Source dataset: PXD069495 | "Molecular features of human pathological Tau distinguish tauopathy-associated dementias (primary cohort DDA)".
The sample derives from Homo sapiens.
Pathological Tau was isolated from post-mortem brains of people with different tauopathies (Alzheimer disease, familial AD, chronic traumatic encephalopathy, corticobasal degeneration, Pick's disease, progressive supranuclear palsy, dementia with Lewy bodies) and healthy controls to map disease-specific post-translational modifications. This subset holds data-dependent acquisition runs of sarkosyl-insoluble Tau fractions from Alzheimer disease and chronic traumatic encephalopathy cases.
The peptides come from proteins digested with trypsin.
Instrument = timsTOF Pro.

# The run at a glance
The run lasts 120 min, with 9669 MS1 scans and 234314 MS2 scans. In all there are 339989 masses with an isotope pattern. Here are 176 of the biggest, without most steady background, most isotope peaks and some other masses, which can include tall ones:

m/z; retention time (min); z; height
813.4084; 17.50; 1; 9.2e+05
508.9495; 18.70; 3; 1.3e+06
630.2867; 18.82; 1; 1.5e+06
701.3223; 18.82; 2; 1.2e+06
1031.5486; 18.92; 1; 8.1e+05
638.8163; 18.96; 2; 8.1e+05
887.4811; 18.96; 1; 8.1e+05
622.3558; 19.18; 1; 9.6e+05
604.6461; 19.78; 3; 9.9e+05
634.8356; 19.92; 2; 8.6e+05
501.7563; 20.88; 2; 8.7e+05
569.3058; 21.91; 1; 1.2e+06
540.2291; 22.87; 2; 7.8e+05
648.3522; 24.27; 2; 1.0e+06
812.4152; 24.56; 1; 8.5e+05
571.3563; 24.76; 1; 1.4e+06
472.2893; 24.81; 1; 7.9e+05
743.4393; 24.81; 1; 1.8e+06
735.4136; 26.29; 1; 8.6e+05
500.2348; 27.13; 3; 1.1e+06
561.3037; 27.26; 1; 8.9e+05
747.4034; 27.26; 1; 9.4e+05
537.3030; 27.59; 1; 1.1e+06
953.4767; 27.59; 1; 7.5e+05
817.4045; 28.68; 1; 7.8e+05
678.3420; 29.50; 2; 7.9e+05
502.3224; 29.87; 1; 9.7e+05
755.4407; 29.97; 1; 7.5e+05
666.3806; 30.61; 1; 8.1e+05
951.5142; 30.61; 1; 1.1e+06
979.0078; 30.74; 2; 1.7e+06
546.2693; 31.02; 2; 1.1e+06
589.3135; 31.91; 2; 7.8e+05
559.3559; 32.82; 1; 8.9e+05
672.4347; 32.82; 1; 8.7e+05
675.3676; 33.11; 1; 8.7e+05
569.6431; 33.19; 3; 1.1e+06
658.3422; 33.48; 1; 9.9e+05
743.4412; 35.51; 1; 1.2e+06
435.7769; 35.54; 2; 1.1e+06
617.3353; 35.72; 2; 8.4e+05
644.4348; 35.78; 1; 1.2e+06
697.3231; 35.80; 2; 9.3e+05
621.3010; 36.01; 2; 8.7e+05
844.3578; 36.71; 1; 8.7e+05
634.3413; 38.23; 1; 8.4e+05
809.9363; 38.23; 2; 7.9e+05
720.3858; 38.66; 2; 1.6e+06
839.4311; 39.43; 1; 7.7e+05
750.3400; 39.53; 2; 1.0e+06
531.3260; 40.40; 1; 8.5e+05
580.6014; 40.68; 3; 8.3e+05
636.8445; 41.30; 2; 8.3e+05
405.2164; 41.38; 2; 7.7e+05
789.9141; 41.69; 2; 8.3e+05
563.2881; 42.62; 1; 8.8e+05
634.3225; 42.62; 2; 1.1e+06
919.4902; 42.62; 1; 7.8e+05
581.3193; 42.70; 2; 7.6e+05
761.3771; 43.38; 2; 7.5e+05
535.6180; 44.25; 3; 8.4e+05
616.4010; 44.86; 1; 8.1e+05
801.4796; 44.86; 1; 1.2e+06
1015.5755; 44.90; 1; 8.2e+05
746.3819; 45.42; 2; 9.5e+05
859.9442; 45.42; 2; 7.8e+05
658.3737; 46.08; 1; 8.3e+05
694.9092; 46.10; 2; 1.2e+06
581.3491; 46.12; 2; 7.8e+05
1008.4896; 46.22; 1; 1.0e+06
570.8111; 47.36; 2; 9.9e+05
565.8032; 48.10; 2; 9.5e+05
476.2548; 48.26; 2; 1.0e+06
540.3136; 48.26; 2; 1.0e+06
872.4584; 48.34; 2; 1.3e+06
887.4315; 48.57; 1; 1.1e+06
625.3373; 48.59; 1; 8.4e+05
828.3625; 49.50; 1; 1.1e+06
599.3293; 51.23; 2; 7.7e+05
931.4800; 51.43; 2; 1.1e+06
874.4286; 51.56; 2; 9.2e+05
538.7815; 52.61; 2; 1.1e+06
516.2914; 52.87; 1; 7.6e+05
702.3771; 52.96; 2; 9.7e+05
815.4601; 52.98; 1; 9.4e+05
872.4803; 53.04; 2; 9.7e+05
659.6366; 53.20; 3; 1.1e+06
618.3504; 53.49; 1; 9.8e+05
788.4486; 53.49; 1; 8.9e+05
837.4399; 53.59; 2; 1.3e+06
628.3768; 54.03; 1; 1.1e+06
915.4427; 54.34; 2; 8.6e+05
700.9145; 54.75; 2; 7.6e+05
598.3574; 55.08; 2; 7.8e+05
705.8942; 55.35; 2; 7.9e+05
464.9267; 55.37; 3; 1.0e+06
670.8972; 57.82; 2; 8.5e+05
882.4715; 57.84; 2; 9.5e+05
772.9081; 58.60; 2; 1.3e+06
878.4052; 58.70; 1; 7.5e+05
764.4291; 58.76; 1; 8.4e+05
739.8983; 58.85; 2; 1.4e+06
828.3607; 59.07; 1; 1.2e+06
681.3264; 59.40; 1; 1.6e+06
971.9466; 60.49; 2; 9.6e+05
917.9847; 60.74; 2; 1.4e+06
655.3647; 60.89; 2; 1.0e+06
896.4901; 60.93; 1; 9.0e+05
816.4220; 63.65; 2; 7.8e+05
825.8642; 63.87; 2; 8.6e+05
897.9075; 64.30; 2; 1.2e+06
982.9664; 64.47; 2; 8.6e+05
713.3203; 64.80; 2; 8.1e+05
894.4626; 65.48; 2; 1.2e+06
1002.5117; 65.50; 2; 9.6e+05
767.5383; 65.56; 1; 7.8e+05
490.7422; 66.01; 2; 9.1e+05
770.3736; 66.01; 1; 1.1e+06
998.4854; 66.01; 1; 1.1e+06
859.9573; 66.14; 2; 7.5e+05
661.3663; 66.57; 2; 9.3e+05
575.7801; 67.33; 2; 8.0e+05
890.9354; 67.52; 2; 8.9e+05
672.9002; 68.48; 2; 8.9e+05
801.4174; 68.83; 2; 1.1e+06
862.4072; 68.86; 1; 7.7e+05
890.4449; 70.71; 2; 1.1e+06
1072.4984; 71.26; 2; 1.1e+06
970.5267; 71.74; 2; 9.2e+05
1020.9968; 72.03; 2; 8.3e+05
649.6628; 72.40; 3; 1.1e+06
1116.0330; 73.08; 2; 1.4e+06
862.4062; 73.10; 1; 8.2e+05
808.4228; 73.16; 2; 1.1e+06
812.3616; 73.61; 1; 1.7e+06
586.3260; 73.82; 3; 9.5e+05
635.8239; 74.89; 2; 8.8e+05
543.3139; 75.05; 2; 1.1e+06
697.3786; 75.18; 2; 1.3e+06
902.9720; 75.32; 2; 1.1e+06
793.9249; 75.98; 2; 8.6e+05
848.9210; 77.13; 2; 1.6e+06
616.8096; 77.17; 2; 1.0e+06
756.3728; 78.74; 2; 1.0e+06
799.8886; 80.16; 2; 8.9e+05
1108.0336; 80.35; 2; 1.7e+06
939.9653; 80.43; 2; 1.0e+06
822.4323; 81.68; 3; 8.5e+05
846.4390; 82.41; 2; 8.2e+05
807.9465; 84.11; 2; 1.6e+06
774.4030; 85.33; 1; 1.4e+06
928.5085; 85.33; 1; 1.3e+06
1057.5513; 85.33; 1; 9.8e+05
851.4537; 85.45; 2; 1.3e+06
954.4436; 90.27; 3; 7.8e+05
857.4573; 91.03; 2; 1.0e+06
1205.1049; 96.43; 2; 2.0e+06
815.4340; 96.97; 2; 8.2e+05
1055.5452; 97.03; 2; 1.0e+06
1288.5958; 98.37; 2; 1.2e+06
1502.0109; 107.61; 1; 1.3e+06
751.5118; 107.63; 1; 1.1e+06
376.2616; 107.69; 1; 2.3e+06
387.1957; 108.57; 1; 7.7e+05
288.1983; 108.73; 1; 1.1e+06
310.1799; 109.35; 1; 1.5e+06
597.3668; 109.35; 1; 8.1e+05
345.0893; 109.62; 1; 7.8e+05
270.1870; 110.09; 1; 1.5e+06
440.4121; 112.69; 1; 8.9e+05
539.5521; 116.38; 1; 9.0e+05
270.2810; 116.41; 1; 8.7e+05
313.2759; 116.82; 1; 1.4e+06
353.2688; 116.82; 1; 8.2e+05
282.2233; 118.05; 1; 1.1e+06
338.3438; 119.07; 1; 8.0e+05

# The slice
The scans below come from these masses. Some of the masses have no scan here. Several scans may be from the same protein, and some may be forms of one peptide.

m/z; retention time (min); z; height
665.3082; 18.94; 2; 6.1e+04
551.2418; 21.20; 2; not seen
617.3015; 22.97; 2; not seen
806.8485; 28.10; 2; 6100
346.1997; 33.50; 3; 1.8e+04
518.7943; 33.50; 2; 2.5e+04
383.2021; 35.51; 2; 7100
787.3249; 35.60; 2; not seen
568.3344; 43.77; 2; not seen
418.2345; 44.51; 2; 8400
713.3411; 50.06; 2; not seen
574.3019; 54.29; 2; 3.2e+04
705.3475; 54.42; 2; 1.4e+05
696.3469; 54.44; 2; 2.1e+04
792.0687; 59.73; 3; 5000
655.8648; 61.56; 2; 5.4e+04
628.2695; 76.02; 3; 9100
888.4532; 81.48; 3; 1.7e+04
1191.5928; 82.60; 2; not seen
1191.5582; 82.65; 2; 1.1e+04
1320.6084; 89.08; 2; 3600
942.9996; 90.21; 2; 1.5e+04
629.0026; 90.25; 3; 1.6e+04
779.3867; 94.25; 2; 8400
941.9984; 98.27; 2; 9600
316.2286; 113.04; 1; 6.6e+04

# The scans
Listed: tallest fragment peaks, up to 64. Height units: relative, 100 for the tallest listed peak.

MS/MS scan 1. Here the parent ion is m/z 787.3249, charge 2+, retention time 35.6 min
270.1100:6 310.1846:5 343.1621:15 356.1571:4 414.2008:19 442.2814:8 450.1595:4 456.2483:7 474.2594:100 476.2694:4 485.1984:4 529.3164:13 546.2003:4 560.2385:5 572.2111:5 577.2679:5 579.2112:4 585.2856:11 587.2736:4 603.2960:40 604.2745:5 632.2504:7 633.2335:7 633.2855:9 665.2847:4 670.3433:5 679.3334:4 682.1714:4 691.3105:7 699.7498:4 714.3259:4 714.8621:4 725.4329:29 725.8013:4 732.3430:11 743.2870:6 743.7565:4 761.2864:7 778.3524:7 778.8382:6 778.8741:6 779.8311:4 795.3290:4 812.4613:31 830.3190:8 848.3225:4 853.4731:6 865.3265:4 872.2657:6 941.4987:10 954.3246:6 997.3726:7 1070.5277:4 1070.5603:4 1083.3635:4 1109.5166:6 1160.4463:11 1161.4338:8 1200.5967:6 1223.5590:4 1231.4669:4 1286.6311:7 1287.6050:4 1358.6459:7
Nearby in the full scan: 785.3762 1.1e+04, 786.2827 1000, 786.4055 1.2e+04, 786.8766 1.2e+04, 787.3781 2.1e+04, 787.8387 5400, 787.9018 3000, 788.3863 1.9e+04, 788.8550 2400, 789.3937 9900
Assignments: 474.2594 y(4) | 603.2960 y(5) | 732.3430 y(6) | 997.3726 y(8) | 1160.4463 y(9) | 1231.4669 y(10) | 343.1621 b(3) | 414.2008 b(4) | 577.2679 b(5) | 691.3105 b(6) | 456.2483 y(4)-H2O | 585.2856 y(5)-H2O | 714.3259 y(6)-H2O | 865.3265 y(7)-H2O | 572.2111 y(9)-NH3++ | 560.2385 b(5)-NH3 | 954.3246 b(8)-NH3 | 1083.3635 b(9)-NH3
Rank 1: DINAYNC[+47.9847]EEPTEK
Assignment confidence: 0.90
Protein: Peroxiredoxin-6 (PRDX6, P30041)

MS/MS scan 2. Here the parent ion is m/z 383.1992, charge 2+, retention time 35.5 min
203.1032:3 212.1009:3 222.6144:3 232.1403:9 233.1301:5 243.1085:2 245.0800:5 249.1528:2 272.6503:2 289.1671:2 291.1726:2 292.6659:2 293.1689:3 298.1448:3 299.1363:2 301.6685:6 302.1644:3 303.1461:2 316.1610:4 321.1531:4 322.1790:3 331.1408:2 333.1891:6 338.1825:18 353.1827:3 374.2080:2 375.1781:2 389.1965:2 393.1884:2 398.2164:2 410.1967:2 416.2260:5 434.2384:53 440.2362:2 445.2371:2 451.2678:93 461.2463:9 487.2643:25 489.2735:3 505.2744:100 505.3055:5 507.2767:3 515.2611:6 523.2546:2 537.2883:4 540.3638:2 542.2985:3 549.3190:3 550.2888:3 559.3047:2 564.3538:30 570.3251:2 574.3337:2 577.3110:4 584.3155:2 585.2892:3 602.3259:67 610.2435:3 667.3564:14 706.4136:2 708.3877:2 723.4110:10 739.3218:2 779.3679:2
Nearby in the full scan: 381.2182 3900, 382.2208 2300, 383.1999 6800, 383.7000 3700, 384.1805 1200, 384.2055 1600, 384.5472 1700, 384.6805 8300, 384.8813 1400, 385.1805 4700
Assignments: 232.1403 y(2) | 333.1891 y(3) | 434.2384 y(4) | 505.2744 y(5) | 602.3259 y(6) | 301.6685 y(6)++ | 316.1610 y(3)-NH3 | 416.2260 y(4)-H2O | 487.2643 y(5)-H2O | 584.3155 y(6)-H2O | 292.6659 y(6)-H2O++ | 243.1085 b(2)-H2O | 233.1301 a(2) | 203.1032 internal-TT
Rank 1: YPATTGR
Assignment confidence: 0.99
Protein: Peroxiredoxin-6 (PRDX6, P30041)

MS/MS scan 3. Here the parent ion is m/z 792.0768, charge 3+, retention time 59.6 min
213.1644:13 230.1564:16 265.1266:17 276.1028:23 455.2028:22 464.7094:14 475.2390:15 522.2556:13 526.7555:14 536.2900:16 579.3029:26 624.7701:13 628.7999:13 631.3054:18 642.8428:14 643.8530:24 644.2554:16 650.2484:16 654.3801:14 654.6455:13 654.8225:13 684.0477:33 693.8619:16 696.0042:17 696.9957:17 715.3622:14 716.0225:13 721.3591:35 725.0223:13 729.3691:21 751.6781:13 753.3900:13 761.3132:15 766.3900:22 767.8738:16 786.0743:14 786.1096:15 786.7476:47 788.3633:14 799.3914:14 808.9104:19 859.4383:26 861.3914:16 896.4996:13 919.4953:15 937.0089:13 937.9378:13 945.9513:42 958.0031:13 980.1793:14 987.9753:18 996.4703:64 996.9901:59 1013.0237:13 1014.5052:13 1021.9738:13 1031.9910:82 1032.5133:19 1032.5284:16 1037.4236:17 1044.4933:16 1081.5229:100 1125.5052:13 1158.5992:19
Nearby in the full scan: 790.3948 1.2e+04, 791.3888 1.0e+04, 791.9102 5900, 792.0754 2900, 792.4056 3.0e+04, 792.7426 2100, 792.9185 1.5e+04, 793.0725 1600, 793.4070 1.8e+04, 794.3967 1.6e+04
Assignments: 579.3029 y(10)++ | 729.3691 y(13)++ | 945.9513 y(17)++ | 996.4703 y(18)++ | 1031.9910 y(19)++ | 1081.5229 y(20)++ | 1032.5133 b(10) | 859.4383 y(7)-NH3 | 522.2556 y(9)-NH3++ | 799.3914 y(15)-H2O++ | 786.0743 p-H2O+++
Rank 1: VLVATC[+71.0371]TSAN[+0.9840]GKPPSVVSWETR
Assignment confidence: 0.60
Protein: Nectin-1 (NECTIN1, Q15223), if the peptide is right

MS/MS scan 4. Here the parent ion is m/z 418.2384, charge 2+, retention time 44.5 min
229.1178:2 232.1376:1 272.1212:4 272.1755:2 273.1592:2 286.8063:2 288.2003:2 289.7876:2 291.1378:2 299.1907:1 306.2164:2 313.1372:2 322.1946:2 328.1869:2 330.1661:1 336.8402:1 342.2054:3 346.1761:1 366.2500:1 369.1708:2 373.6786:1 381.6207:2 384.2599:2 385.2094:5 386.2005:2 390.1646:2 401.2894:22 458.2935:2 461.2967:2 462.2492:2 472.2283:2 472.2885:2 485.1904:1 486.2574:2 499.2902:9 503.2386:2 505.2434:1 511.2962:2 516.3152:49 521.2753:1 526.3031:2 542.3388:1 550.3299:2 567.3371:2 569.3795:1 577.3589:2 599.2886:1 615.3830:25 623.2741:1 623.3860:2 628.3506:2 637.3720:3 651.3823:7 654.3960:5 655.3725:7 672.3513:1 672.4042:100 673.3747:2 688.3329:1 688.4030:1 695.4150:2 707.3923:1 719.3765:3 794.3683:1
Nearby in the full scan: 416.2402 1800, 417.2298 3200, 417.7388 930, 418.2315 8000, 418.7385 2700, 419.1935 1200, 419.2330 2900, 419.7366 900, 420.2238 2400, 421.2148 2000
Assignments: 288.2003 y(2) | 401.2894 y(3) | 516.3152 y(4) | 615.3830 y(5) | 672.4042 y(6) | 384.2599 y(3)-NH3 | 499.2902 y(4)-NH3 | 299.1907 y(5)-H2O++ | 654.3960 y(6)-H2O | 655.3725 y(6)-NH3 | 229.1178 internal-DL | 328.1869 internal-VDL | 342.2054 internal-DLI | 385.2094 internal-GVDL
Rank 1: YGVDLIR
Assignment confidence: 0.99
Protein: WD repeat-containing protein 82 (WDR82, Q6UXN9)

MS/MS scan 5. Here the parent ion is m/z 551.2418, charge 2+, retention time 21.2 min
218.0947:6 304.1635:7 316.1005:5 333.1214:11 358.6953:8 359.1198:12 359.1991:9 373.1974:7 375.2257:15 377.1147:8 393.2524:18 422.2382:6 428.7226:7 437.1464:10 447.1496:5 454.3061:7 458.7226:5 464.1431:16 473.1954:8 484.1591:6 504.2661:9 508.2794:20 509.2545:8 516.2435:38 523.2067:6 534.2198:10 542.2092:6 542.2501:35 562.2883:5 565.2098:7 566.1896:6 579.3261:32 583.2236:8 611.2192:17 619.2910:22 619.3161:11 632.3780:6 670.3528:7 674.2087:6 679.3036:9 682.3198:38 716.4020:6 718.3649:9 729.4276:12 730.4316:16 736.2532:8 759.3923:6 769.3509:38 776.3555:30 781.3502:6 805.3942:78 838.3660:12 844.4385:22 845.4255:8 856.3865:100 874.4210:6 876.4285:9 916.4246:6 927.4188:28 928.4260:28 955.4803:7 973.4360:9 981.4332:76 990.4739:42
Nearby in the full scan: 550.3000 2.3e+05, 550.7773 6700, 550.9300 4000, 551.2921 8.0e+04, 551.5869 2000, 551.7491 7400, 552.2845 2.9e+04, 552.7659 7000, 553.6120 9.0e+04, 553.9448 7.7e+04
Assignments: 393.2524 y(3) | 508.2794 y(4) | 682.3198 y(5) | 769.3509 y(6) | 856.3865 y(7) | 927.4188 y(8) | 333.1214 b(3) | 838.3660 y(7)-H2O | 218.0947 a(2) | 437.1464 internal-C[+71.0371]DF | 464.1431 internal-SSC[+71.0371]D | 928.4260 y(8) isotope
Rank 1: C[+71.0371]ASSC[+71.0371]DFVK
Assignment confidence: 0.99
Protein: Lymphocyte antigen 6H (LY6H, O94772)

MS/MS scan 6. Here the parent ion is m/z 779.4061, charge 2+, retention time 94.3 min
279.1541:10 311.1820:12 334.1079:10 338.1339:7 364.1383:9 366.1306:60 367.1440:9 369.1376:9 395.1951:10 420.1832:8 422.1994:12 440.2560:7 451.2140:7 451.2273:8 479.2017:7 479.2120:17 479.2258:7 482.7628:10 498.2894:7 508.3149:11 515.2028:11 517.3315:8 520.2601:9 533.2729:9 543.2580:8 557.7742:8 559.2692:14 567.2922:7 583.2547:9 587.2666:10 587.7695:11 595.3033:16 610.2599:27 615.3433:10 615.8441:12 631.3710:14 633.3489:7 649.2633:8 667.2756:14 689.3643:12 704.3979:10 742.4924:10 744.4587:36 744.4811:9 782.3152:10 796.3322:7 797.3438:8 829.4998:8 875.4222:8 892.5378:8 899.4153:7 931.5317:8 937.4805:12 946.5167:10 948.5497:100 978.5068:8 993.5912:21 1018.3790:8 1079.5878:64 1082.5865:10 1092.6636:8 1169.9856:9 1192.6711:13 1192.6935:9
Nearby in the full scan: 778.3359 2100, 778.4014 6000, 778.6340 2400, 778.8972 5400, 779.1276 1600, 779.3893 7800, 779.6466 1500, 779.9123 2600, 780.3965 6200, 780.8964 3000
Assignments: 517.3315 y(5) | 631.3710 y(6) | 744.4587 y(7) | 948.5497 y(9) | 1079.5878 y(10) | 1192.6711 y(11) | 366.1306 b(3) | 479.2120 b(4) | 610.2599 b(5) | 667.2756 b(6) | 931.5317 y(9)-NH3 | 649.2633 b(6)-H2O | 796.3322 b(7)-H2O | 338.1339 a(3) | 451.2140 a(4)
Rank 1: SDYLMGFINSGILK
Assignment confidence: 0.99
Protein: Lymphocyte antigen 6H (LY6H, O94772)

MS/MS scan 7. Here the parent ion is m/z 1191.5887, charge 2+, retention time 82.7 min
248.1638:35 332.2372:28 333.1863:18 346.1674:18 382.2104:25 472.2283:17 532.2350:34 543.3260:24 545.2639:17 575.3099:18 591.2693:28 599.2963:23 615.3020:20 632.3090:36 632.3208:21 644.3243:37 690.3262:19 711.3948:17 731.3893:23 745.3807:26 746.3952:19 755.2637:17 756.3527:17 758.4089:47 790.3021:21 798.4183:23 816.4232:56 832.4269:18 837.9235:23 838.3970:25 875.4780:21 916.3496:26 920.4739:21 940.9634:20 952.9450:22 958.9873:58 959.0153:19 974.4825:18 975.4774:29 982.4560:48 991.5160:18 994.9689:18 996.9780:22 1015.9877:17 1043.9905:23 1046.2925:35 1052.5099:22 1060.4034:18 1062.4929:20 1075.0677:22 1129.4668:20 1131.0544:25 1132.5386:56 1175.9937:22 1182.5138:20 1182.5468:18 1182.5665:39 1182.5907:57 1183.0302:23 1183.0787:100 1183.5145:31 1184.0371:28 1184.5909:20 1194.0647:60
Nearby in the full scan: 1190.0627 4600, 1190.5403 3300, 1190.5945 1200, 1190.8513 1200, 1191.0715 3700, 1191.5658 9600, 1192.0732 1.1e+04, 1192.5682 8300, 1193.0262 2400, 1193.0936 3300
Assignments: 333.1863 y(3) | 543.3260 y(5) | 758.4089 y(7) | 1132.5386 y(10) | 382.2104 b(4) | 545.2639 b(5) | 632.3090 b(6) | 745.3807 b(7) | 816.4232 b(8) | 974.4825 b(10) | 798.4183 b(8)-H2O | 1182.5907 p-H2O++ | 1183.0787 p-NH3++
Rank 1: GPINYSLAGTYIC[+71.0371]EATNPIGTR
Assignment confidence: 0.90
Protein: Nectin-1 (NECTIN1, Q15223)

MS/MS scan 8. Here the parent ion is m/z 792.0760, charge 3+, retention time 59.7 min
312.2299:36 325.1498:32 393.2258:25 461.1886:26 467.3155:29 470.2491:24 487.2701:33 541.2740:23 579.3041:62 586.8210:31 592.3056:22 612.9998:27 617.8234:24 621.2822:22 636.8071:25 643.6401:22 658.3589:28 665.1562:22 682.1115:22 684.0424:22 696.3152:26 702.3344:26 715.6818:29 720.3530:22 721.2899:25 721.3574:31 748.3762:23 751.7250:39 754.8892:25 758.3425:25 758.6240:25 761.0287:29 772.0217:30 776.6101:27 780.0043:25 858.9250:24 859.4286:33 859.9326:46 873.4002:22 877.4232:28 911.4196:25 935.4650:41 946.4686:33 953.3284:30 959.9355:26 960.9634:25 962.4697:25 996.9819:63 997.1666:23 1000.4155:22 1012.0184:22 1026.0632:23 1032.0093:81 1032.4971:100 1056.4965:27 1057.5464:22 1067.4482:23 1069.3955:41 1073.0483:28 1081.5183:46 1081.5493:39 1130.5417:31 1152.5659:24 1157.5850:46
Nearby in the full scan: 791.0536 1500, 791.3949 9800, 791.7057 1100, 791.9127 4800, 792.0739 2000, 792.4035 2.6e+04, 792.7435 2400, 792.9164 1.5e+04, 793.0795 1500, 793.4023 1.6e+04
Assignments: none made
Rank 1: unassigned

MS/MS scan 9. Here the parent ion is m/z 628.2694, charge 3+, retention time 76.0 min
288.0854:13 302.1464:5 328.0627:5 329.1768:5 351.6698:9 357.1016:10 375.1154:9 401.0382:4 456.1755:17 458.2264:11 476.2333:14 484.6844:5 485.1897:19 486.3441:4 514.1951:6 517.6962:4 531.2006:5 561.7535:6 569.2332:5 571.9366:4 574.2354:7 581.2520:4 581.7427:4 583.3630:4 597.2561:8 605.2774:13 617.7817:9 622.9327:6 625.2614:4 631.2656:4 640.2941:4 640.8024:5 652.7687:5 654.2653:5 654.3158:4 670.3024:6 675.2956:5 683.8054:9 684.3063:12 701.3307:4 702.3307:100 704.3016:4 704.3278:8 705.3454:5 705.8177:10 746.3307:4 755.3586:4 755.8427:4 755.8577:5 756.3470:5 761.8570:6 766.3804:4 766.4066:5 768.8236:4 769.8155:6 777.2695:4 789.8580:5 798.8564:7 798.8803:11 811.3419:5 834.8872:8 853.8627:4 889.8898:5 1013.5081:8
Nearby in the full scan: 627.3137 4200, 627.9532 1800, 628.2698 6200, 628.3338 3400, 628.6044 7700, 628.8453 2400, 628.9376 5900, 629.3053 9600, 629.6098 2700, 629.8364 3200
Assignments: none made
Rank 1: no peptide assigned

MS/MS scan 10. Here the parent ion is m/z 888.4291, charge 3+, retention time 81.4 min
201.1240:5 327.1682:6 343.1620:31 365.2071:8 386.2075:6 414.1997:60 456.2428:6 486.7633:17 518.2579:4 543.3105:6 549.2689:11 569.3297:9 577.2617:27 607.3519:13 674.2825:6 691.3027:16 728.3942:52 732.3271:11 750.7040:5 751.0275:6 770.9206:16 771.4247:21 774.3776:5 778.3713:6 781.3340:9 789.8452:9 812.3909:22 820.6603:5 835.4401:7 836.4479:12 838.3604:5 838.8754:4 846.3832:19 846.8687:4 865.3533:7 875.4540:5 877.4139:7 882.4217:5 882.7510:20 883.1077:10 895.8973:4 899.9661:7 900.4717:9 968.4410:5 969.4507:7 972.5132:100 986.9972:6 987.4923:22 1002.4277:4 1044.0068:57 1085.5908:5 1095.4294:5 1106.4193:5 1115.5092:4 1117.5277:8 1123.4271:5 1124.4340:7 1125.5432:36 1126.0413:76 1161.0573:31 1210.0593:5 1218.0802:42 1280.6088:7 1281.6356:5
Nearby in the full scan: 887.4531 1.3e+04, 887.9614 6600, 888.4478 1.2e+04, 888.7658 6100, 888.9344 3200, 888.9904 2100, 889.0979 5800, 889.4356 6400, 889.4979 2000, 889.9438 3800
Relative to scan 1, this peptide measures about 1089.63 Da heavier. Recurring here: scan 1's b(3), b(4), b(5) and b(6).
Assignments: 518.2579 y(4) | 728.3942 y(6) | 875.4540 y(7) | 972.5132 y(8) | 486.7633 y(8)++ | 1085.5908 y(9) | 543.3105 y(9)++ | 607.3519 y(10)++ | 770.9206 y(13)++ | 835.4401 y(14)++ | 899.9661 y(15)++ | 986.9972 y(16)++ | 1044.0068 y(17)++ | 1125.5432 y(18)++ | 1161.0573 y(19)++ | 774.3776 y(19)+++ | 1218.0802 y(20)++ | 812.3909 y(20)+++ | 343.1620 b(3) | 414.1997 b(4) | 577.2617 b(5) | 691.3027 b(6) | 865.3533 b(7) | 1123.4271 b(9) | 789.8452 b(13)++ | 846.3832 b(14)++ | 968.4410 b(16)++ | 674.2825 b(6)-NH3 | 1106.4193 b(9)-NH3 | 781.3340 b(13)-NH3++ | 201.1240 a(2) | 549.2689 a(5) | 882.4217 p-H2O+++ | 882.7510 p-NH3+++ | 456.2428 internal-PTEK | 569.3297 internal-PTEKL | 771.4247 y(13)++ isotope | 900.4717 y(15)++ isotope | 1124.4340 b(9) isotope | 1126.0413 y(18)++ isotope
Rank 1: DINAYNC[+71.0371]EEPTEKLPFPIIDDR
Assignment confidence: 0.99
Protein: Peroxiredoxin-6 (PRDX6, P30041)

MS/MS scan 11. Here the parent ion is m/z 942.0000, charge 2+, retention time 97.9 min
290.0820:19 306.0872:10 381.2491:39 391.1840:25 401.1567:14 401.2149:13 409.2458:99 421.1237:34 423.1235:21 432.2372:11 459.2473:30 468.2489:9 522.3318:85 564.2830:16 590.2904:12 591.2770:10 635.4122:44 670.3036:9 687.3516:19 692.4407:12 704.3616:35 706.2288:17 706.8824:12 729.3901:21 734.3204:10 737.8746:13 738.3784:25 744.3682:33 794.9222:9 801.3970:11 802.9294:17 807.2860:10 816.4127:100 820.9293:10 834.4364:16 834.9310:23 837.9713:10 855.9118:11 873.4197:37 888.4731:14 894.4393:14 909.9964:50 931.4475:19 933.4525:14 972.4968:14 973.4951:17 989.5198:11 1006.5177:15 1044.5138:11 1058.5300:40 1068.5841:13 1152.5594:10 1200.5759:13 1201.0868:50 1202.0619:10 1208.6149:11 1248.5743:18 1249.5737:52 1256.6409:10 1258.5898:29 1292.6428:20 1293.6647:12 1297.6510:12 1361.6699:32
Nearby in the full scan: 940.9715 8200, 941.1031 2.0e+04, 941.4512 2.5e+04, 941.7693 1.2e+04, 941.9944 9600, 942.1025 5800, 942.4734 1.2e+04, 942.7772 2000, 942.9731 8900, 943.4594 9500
Assignments: 391.1840 y(3) | 816.4127 y(7) | 931.4475 y(8) | 1044.5138 y(9) | 1248.5743 y(11) | 1361.6699 y(12) | 737.8746 y(13)++ | 409.2458 b(4) | 522.3318 b(5) | 635.4122 b(6) | 692.4407 b(7) | 820.9293 y(15)-H2O++ | 381.2491 a(4) | 909.9964 p-CH4SO++ | 670.3036 internal-PAEKDE
Rank 1: [-18.0106]-ELAILLGM[+15.9949]LDPAEKDEK
Assignment confidence: 0.70
Protein: Peroxiredoxin-6 (PRDX6, P30041), if the peptide is right

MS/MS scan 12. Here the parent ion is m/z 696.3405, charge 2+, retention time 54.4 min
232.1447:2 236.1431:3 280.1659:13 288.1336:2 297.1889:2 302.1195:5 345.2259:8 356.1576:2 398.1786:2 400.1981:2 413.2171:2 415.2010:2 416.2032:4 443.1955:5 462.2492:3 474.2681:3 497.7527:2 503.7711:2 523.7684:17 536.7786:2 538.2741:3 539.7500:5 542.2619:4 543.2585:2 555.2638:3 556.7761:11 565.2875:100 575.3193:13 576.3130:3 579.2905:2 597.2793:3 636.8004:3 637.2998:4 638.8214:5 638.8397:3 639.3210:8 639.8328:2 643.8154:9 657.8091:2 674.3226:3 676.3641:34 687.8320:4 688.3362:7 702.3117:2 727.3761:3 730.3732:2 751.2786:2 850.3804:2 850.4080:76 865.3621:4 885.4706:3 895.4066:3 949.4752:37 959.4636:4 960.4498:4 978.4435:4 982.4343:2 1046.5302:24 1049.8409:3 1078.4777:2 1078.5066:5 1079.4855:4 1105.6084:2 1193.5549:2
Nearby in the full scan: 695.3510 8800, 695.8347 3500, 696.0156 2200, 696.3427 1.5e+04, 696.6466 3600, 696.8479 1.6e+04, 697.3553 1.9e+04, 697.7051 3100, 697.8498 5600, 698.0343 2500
Assignments: 232.1447 y(2) | 345.2259 y(3) | 474.2681 y(4) | 575.3193 y(5) | 676.3641 y(6) | 850.4080 y(7) | 949.4752 y(8) | 1046.5302 y(9) | 523.7684 y(9)++ | 565.2875 y(10)++ | 638.8214 y(11)++ | 443.1955 b(4) | 542.2619 b(5) | 556.7761 y(10)-NH3++ | 415.2010 a(4) | 687.8320 p-NH3++ | 280.1659 internal-T[-18.0106]PV | 702.3117 internal-PVC[+71.0371]TTE | 639.3210 y(11)++ isotope
Rank 1: DFT[-18.0106]PVC[+71.0371]TTELGR
Assignment confidence: 0.90
Protein: Peroxiredoxin-6 (PRDX6, P30041)

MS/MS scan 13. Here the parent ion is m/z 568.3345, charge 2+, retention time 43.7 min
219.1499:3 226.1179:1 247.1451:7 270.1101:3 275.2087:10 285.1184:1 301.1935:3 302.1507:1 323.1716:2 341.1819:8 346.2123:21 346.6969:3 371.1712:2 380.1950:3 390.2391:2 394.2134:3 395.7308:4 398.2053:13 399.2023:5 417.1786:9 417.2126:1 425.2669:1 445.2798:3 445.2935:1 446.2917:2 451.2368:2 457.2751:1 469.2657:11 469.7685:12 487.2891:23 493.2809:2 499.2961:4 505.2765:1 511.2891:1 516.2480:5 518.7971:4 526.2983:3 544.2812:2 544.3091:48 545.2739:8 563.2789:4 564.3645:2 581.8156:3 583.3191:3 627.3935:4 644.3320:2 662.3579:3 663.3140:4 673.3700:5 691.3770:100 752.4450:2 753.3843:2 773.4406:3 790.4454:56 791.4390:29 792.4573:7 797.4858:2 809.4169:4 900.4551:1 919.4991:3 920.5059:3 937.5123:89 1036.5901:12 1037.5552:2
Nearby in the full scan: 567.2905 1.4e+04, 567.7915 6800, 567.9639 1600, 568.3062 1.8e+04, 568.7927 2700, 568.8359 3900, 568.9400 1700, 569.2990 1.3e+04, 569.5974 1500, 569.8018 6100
Assignments: 275.2087 y(2) | 390.2391 y(3) | 487.2891 y(4) | 544.3091 y(5) | 691.3770 y(6) | 790.4454 y(7) | 395.7308 y(7)++ | 937.5123 y(8) | 469.2657 y(8)++ | 1036.5901 y(9) | 518.7971 y(9)++ | 346.2123 b(3) | 445.2798 b(4) | 526.2983 y(5)-H2O | 673.3700 y(6)-H2O | 919.4991 y(8)-H2O | 920.5059 y(8)-NH3 | 219.1499 internal-VF-CO | 247.1451 internal-VF | 270.1101 internal-GPD | 302.1507 internal-FGP | 341.1819 internal-PDK | 394.2134 internal-FVF | 398.2053 internal-GPDK | 417.1786 internal-FGPD | 451.2368 internal-FVFG | 493.2809 internal-VFVF | 469.7685 y(8)++ isotope
Rank 1: VVFVFGPDKK
Assignment confidence: 0.99
Protein: Peroxiredoxin-6 (PRDX6, P30041)

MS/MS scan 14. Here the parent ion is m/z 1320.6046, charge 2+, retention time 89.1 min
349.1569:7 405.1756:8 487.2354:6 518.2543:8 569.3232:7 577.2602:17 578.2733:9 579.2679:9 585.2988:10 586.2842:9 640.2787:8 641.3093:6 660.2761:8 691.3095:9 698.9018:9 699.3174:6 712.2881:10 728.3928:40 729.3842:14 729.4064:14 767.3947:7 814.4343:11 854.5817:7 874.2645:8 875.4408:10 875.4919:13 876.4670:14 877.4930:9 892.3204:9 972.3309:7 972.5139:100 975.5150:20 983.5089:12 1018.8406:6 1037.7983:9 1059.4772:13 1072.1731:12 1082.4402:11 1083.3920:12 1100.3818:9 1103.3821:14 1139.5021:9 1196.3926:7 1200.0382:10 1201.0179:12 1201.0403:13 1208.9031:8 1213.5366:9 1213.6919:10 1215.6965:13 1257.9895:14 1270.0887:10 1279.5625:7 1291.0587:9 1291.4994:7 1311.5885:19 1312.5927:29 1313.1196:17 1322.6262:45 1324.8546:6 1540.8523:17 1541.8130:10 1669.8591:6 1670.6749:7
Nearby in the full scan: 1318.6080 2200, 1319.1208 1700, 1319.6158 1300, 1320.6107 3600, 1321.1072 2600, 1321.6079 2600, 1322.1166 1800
Assignments: 405.1756 y(3) | 518.2543 y(4) | 728.3928 y(6) | 972.5139 y(8) | 1213.6919 y(10) | 1540.8523 y(13) | 1669.8591 y(14) | 577.2602 b(5) | 691.3095 b(6) | 1100.3818 b(9) | 1311.5885 p-H2O++
Rank 1: DINAYNC[+47.9847]EEPTEKLPFPIIDDR
Assignment confidence: 0.40
Protein: Peroxiredoxin-6 (PRDX6, P30041), if the peptide is right

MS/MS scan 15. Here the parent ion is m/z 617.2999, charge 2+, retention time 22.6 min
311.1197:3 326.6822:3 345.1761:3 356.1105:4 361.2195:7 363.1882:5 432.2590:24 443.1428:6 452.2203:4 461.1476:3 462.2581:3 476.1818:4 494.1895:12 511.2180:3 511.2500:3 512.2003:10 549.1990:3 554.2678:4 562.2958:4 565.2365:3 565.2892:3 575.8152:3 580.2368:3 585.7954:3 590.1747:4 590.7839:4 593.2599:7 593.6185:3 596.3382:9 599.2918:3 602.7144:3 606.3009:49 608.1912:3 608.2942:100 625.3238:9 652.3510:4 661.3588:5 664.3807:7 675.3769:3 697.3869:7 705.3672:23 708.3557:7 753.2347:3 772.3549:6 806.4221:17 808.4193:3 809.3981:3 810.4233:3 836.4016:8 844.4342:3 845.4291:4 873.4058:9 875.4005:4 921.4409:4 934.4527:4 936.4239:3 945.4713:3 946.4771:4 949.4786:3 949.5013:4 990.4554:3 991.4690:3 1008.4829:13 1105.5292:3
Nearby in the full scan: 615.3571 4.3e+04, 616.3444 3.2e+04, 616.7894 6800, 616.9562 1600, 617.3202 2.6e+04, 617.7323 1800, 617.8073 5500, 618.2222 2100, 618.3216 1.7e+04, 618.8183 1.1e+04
Assignments: 361.2195 y(3) | 432.2590 y(4) | 606.3009 y(5) | 705.3672 y(6) | 806.4221 y(7) | 921.4409 y(8) | 1008.4829 y(9) | 1105.5292 y(10) | 452.2203 y(8)-H2O++ | 990.4554 y(9)-H2O | 991.4690 y(9)-NH3 | 511.2180 b(5)-H2O | 512.2003 b(5)-NH3 | 608.2942 p-H2O++
Rank 1: QPSDTVC[+71.0371]ASVR
Assignment confidence: 0.99
Protein: Lymphocyte antigen 6H (LY6H, O94772)

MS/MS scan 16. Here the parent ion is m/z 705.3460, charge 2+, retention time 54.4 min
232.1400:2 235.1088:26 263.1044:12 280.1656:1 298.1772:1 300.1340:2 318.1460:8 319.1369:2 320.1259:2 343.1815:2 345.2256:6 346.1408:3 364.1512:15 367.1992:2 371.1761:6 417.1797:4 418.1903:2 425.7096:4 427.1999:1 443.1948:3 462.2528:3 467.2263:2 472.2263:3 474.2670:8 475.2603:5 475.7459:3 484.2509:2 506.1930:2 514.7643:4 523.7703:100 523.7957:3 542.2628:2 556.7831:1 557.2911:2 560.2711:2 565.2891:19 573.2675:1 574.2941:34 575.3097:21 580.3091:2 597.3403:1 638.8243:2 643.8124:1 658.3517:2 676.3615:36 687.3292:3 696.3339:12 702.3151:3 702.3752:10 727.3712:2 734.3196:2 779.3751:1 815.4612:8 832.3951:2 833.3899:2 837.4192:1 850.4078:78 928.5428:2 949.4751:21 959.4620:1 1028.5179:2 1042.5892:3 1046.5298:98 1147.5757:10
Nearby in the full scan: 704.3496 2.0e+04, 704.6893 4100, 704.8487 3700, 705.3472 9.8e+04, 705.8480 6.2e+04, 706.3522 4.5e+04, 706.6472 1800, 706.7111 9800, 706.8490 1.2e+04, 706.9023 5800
Relative to scan 12, this peptide measures about 18.01 Da heavier. Shared peaks include that scan's y(3), y(4), y(5), y(6), y(7), y(8), y(9) and y(9)++. Shifted by that mass, divided by the ion's charge: that scan's b(5) to 560.2711, y(10)++ to 574.2941.
Assignments: 232.1400 y(2) | 345.2256 y(3) | 474.2670 y(4) | 575.3097 y(5) | 676.3615 y(6) | 850.4078 y(7) | 425.7096 y(7)++ | 949.4751 y(8) | 1046.5298 y(9) | 523.7703 y(9)++ | 1147.5757 y(10) | 574.2941 y(10)++ | 263.1044 b(2) | 364.1512 b(3) | 560.2711 b(5) | 734.3196 b(6) | 658.3517 y(6)-H2O | 832.3951 y(7)-H2O | 833.3899 y(7)-NH3 | 1028.5179 y(9)-H2O | 514.7643 y(9)-H2O++ | 565.2891 y(10)-H2O++ | 638.8243 y(11)-H2O++ | 346.1408 b(3)-H2O | 443.1948 b(4)-H2O | 542.2628 b(5)-H2O | 235.1088 a(2) | 696.3339 p-H2O++ | 280.1656 internal-TPV-H2O | 298.1772 internal-TPV | 371.1761 internal-PVC[+71.0371] | 506.1930 internal-C[+71.0371]TTE | 573.2675 internal-PVC[+71.0371]TT | 702.3151 internal-PVC[+71.0371]TTE
Rank 1: DFTPVC[+71.0371]TTELGR
Assignment confidence: 0.99
Protein: Peroxiredoxin-6 (PRDX6, P30041)

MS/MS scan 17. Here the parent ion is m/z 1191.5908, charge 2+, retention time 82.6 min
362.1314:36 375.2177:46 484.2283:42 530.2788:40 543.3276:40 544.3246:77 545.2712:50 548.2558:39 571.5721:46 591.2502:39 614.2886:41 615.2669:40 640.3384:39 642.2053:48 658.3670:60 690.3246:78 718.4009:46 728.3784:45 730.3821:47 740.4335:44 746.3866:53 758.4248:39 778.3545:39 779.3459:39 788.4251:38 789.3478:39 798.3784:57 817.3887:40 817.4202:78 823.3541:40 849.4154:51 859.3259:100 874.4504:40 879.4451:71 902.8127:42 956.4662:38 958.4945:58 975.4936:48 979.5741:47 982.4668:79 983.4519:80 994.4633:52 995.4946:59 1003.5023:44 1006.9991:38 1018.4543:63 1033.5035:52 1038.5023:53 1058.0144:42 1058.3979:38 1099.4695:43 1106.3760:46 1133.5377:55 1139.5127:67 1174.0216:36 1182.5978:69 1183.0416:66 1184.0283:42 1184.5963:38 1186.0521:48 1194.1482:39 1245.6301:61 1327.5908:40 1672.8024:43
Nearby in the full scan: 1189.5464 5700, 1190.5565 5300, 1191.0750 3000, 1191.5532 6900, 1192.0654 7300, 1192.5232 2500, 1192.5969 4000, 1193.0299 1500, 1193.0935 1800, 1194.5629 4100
Same precursor as scan 7 and at about the same time. Recurring here: scan 7's b(5), y(5) and y(7).
Assignments: 543.3276 y(5) | 758.4248 y(7) | 958.4945 y(9) | 1245.6301 y(11) | 1058.0144 y(19)++ | 545.2712 b(5) | 640.3384 y(6)-NH3 | 614.2886 b(6)-H2O | 1182.5978 p-H2O++
Rank 1: GPINYSLAGTYIC[+71.0371]EATNPIGTR
Assignment confidence: 0.90
Protein: Nectin-1 (NECTIN1, Q15223)

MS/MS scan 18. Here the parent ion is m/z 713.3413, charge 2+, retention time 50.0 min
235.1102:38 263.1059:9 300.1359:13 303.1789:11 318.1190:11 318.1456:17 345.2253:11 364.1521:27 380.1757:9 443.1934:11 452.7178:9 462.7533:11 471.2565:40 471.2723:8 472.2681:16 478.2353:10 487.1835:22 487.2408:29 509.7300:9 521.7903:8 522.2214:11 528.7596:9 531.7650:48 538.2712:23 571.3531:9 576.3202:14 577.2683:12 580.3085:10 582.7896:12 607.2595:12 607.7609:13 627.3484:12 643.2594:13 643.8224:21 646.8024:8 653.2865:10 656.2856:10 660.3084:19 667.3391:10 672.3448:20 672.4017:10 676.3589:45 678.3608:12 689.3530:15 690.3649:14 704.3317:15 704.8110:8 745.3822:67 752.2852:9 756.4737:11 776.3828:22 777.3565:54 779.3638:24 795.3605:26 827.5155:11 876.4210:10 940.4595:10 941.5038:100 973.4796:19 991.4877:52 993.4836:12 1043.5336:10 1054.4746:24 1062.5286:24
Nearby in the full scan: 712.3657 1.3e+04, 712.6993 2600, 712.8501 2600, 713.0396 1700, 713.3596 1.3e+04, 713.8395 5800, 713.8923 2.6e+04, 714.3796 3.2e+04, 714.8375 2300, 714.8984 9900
Assignments: none made
Rank 1: no reliable match

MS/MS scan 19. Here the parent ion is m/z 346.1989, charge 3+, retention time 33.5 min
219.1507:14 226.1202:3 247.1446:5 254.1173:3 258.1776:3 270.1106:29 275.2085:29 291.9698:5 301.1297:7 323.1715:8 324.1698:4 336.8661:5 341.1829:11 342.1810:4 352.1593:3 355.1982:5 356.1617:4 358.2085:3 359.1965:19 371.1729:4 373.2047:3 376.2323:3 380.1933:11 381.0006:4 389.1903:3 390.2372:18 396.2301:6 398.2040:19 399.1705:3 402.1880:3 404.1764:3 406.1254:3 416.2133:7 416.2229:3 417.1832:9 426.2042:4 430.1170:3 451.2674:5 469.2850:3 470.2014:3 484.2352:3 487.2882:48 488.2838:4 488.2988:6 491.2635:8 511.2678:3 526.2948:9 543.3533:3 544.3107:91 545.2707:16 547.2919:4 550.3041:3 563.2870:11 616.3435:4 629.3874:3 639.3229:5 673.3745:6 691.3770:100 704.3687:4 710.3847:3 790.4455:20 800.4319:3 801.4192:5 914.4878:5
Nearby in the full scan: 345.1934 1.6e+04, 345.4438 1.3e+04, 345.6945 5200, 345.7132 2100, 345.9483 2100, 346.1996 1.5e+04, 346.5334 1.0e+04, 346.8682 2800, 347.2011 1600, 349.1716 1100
Relative to scan 13, this peptide measures about 99.08 Da lighter. The peaks in common include that scan's y(2), y(3), y(4), y(5), y(6) and y(7).
Assignments: 275.2085 y(2) | 390.2372 y(3) | 487.2882 y(4) | 544.3107 y(5) | 691.3770 y(6) | 790.4455 y(7) | 247.1446 b(2) | 550.3041 b(5) | 373.2047 y(3)-NH3 | 526.2948 y(5)-H2O | 673.3745 y(6)-H2O | 219.1507 a(2) | 270.1106 internal-GPD | 341.1829 internal-PDK | 398.2040 internal-GPDK
Rank 1: VFVFGPDKK
Assignment confidence: 0.99
Protein: Peroxiredoxin-6 (PRDX6, P30041)

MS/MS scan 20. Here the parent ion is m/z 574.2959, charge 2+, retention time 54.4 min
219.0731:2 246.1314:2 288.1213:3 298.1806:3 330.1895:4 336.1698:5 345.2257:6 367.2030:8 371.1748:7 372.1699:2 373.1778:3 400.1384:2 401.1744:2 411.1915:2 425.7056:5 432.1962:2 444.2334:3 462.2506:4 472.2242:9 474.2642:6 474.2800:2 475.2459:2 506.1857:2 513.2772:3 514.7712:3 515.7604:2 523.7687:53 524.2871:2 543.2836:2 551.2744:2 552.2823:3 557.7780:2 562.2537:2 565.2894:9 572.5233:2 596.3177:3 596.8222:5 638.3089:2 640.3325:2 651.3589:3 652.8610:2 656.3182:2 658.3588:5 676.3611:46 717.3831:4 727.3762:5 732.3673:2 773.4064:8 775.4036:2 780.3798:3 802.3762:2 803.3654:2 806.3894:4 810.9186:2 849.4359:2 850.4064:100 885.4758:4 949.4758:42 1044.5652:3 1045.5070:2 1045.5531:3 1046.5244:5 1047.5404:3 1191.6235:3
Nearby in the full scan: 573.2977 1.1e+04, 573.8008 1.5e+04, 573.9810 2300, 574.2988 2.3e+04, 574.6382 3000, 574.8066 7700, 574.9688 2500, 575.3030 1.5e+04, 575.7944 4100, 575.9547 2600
Relative to scan 16, the neutral mass is about 262.10 Da lighter. Recurring here: that scan's y(3), y(4), y(6), y(7), y(7)++, y(8), y(9) and y(9)++. Shifted by that mass: that scan's b(6) to 472.2242 (b(4) here).
Assignments: 345.2257 y(3) | 474.2642 y(4) | 676.3611 y(6) | 850.4064 y(7) | 425.7056 y(7)++ | 949.4758 y(8) | 475.2459 y(8)++ | 1046.5244 y(9) | 523.7687 y(9)++ | 298.1806 b(3) | 472.2242 b(4) | 803.3654 b(7) | 658.3588 y(6)-H2O | 514.7712 y(9)-H2O++ | 656.3182 b(6)-H2O | 565.2894 p-H2O++ | 371.1748 internal-PVC[+71.0371]
Rank 1: TPVC[+71.0371]TTELGR
Assignment confidence: 0.99
Protein: Peroxiredoxin-6 (PRDX6, P30041)

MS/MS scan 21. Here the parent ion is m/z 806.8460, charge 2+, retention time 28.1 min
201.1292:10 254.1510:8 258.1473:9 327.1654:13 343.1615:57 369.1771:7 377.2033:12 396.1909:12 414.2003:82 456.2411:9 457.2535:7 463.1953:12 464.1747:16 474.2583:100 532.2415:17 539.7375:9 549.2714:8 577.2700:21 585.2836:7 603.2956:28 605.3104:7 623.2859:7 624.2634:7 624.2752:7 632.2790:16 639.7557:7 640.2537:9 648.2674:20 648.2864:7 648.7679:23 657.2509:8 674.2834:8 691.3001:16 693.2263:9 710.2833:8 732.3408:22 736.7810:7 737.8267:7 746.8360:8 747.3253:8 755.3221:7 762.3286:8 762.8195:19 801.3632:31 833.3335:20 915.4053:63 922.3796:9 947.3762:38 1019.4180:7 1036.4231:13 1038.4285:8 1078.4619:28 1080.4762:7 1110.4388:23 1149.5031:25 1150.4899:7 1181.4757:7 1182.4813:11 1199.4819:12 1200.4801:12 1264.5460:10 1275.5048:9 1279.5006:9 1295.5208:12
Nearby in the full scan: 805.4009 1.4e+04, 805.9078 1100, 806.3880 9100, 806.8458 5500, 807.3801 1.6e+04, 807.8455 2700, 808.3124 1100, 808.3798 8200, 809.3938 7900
Assignments: none made
Rank 1: not identified

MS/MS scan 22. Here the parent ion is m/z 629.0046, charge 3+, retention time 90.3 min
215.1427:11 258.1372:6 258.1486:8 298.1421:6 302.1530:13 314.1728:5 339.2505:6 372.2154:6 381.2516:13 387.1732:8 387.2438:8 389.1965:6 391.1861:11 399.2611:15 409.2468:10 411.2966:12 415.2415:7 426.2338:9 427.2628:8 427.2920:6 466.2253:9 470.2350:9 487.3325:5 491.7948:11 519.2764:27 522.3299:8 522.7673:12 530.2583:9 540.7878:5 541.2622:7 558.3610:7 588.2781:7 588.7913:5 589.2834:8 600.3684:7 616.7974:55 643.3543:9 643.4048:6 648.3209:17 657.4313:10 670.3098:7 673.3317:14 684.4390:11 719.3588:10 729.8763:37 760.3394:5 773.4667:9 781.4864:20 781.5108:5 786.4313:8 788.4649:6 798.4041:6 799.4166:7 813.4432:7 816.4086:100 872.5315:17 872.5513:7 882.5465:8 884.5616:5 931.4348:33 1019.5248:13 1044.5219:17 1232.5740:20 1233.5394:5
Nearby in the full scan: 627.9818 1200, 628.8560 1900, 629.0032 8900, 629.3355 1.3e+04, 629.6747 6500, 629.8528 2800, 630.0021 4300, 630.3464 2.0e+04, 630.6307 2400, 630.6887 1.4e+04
Assignments: 391.1861 y(3) | 519.2764 y(4) | 648.3209 y(5) | 719.3588 y(6) | 816.4086 y(7) | 931.4348 y(8) | 466.2253 y(8)++ | 1044.5219 y(9) | 522.7673 y(9)++ | 588.2781 y(10)++ | 1232.5740 y(11) | 616.7974 y(11)++ | 673.3317 y(12)++ | 729.8763 y(13)++ | 786.4313 y(14)++ | 314.1728 b(3) | 427.2628 b(4) | 258.1486 y(2)-H2O | 798.4041 y(7)-H2O | 409.2468 b(4)-H2O | 522.3299 b(5)-H2O | 215.1427 a(2) | 399.2611 a(4) | 298.1421 internal-PAE | 302.1530 internal-LGM | 411.2966 internal-LAIL | 426.2338 internal-PAEK | 541.2622 internal-PAEKD | 670.3098 internal-PAEKDE
Rank 1: ELAILLGMLDPAEKDEK
Assignment confidence: 0.99
Protein: Peroxiredoxin-6 (PRDX6, P30041)

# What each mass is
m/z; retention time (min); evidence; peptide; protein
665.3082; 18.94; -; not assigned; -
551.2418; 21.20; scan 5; C[+71.0371]ASSC[+71.0371]DFVK; LY6H
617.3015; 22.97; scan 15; QPSDTVC[+71.0371]ASVR; LY6H
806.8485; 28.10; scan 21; not assigned; -
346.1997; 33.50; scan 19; VFVFGPDKK; PRDX6
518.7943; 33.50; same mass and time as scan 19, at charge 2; VFVFGPDKK; PRDX6
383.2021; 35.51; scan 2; YPATTGR; PRDX6
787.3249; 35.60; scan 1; DINAYNC[+47.9847]EEPTEK; PRDX6
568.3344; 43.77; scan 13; VVFVFGPDKK; PRDX6
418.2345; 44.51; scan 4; YGVDLIR; WDR82
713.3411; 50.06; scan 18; not assigned; -
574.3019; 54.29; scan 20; TPVC[+71.0371]TTELGR; PRDX6
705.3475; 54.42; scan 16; DFTPVC[+71.0371]TTELGR; PRDX6
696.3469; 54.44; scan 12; DFT[-18.0106]PVC[+71.0371]TTELGR; PRDX6
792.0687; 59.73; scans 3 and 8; VLVATC[+71.0371]TSAN[+0.9840]GKPPSVVSWETR (uncertain); NECTIN1, if the peptide is right
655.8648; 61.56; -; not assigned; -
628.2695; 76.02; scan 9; not assigned; -
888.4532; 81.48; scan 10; DINAYNC[+71.0371]EEPTEKLPFPIIDDR; PRDX6
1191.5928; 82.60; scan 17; GPINYSLAGTYIC[+71.0371]EATNPIGTR; NECTIN1
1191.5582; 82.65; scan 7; GPINYSLAGTYIC[+71.0371]EATNPIGTR; NECTIN1
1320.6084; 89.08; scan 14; DINAYNC[+47.9847]EEPTEKLPFPIIDDR (only a guess); PRDX6, if the peptide is right
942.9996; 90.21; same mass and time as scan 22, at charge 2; ELAILLGMLDPAEKDEK; PRDX6
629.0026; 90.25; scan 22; ELAILLGMLDPAEKDEK; PRDX6
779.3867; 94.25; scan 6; SDYLMGFINSGILK; LY6H
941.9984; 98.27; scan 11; [-18.0106]-ELAILLGM[+15.9949]LDPAEKDEK (uncertain); PRDX6, if the peptide is right
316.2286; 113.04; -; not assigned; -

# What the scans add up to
- Scans 1, 2, 10, 12, 13, 16, 19, 20 and 22: 8 peptides of Peroxiredoxin-6 (PRDX6, P30041). These scans cover residues 42-53, 85-106, 109-125, 133-142 and 149-155 of its 224 residues. Scans 11 and 14 may belong here too.
- Scans 5, 6 and 15: 3 peptides of Lymphocyte antigen 6H (LY6H, O94772). These scans cover residues 46-56, 73-81 and 86-99 of its 140 residues.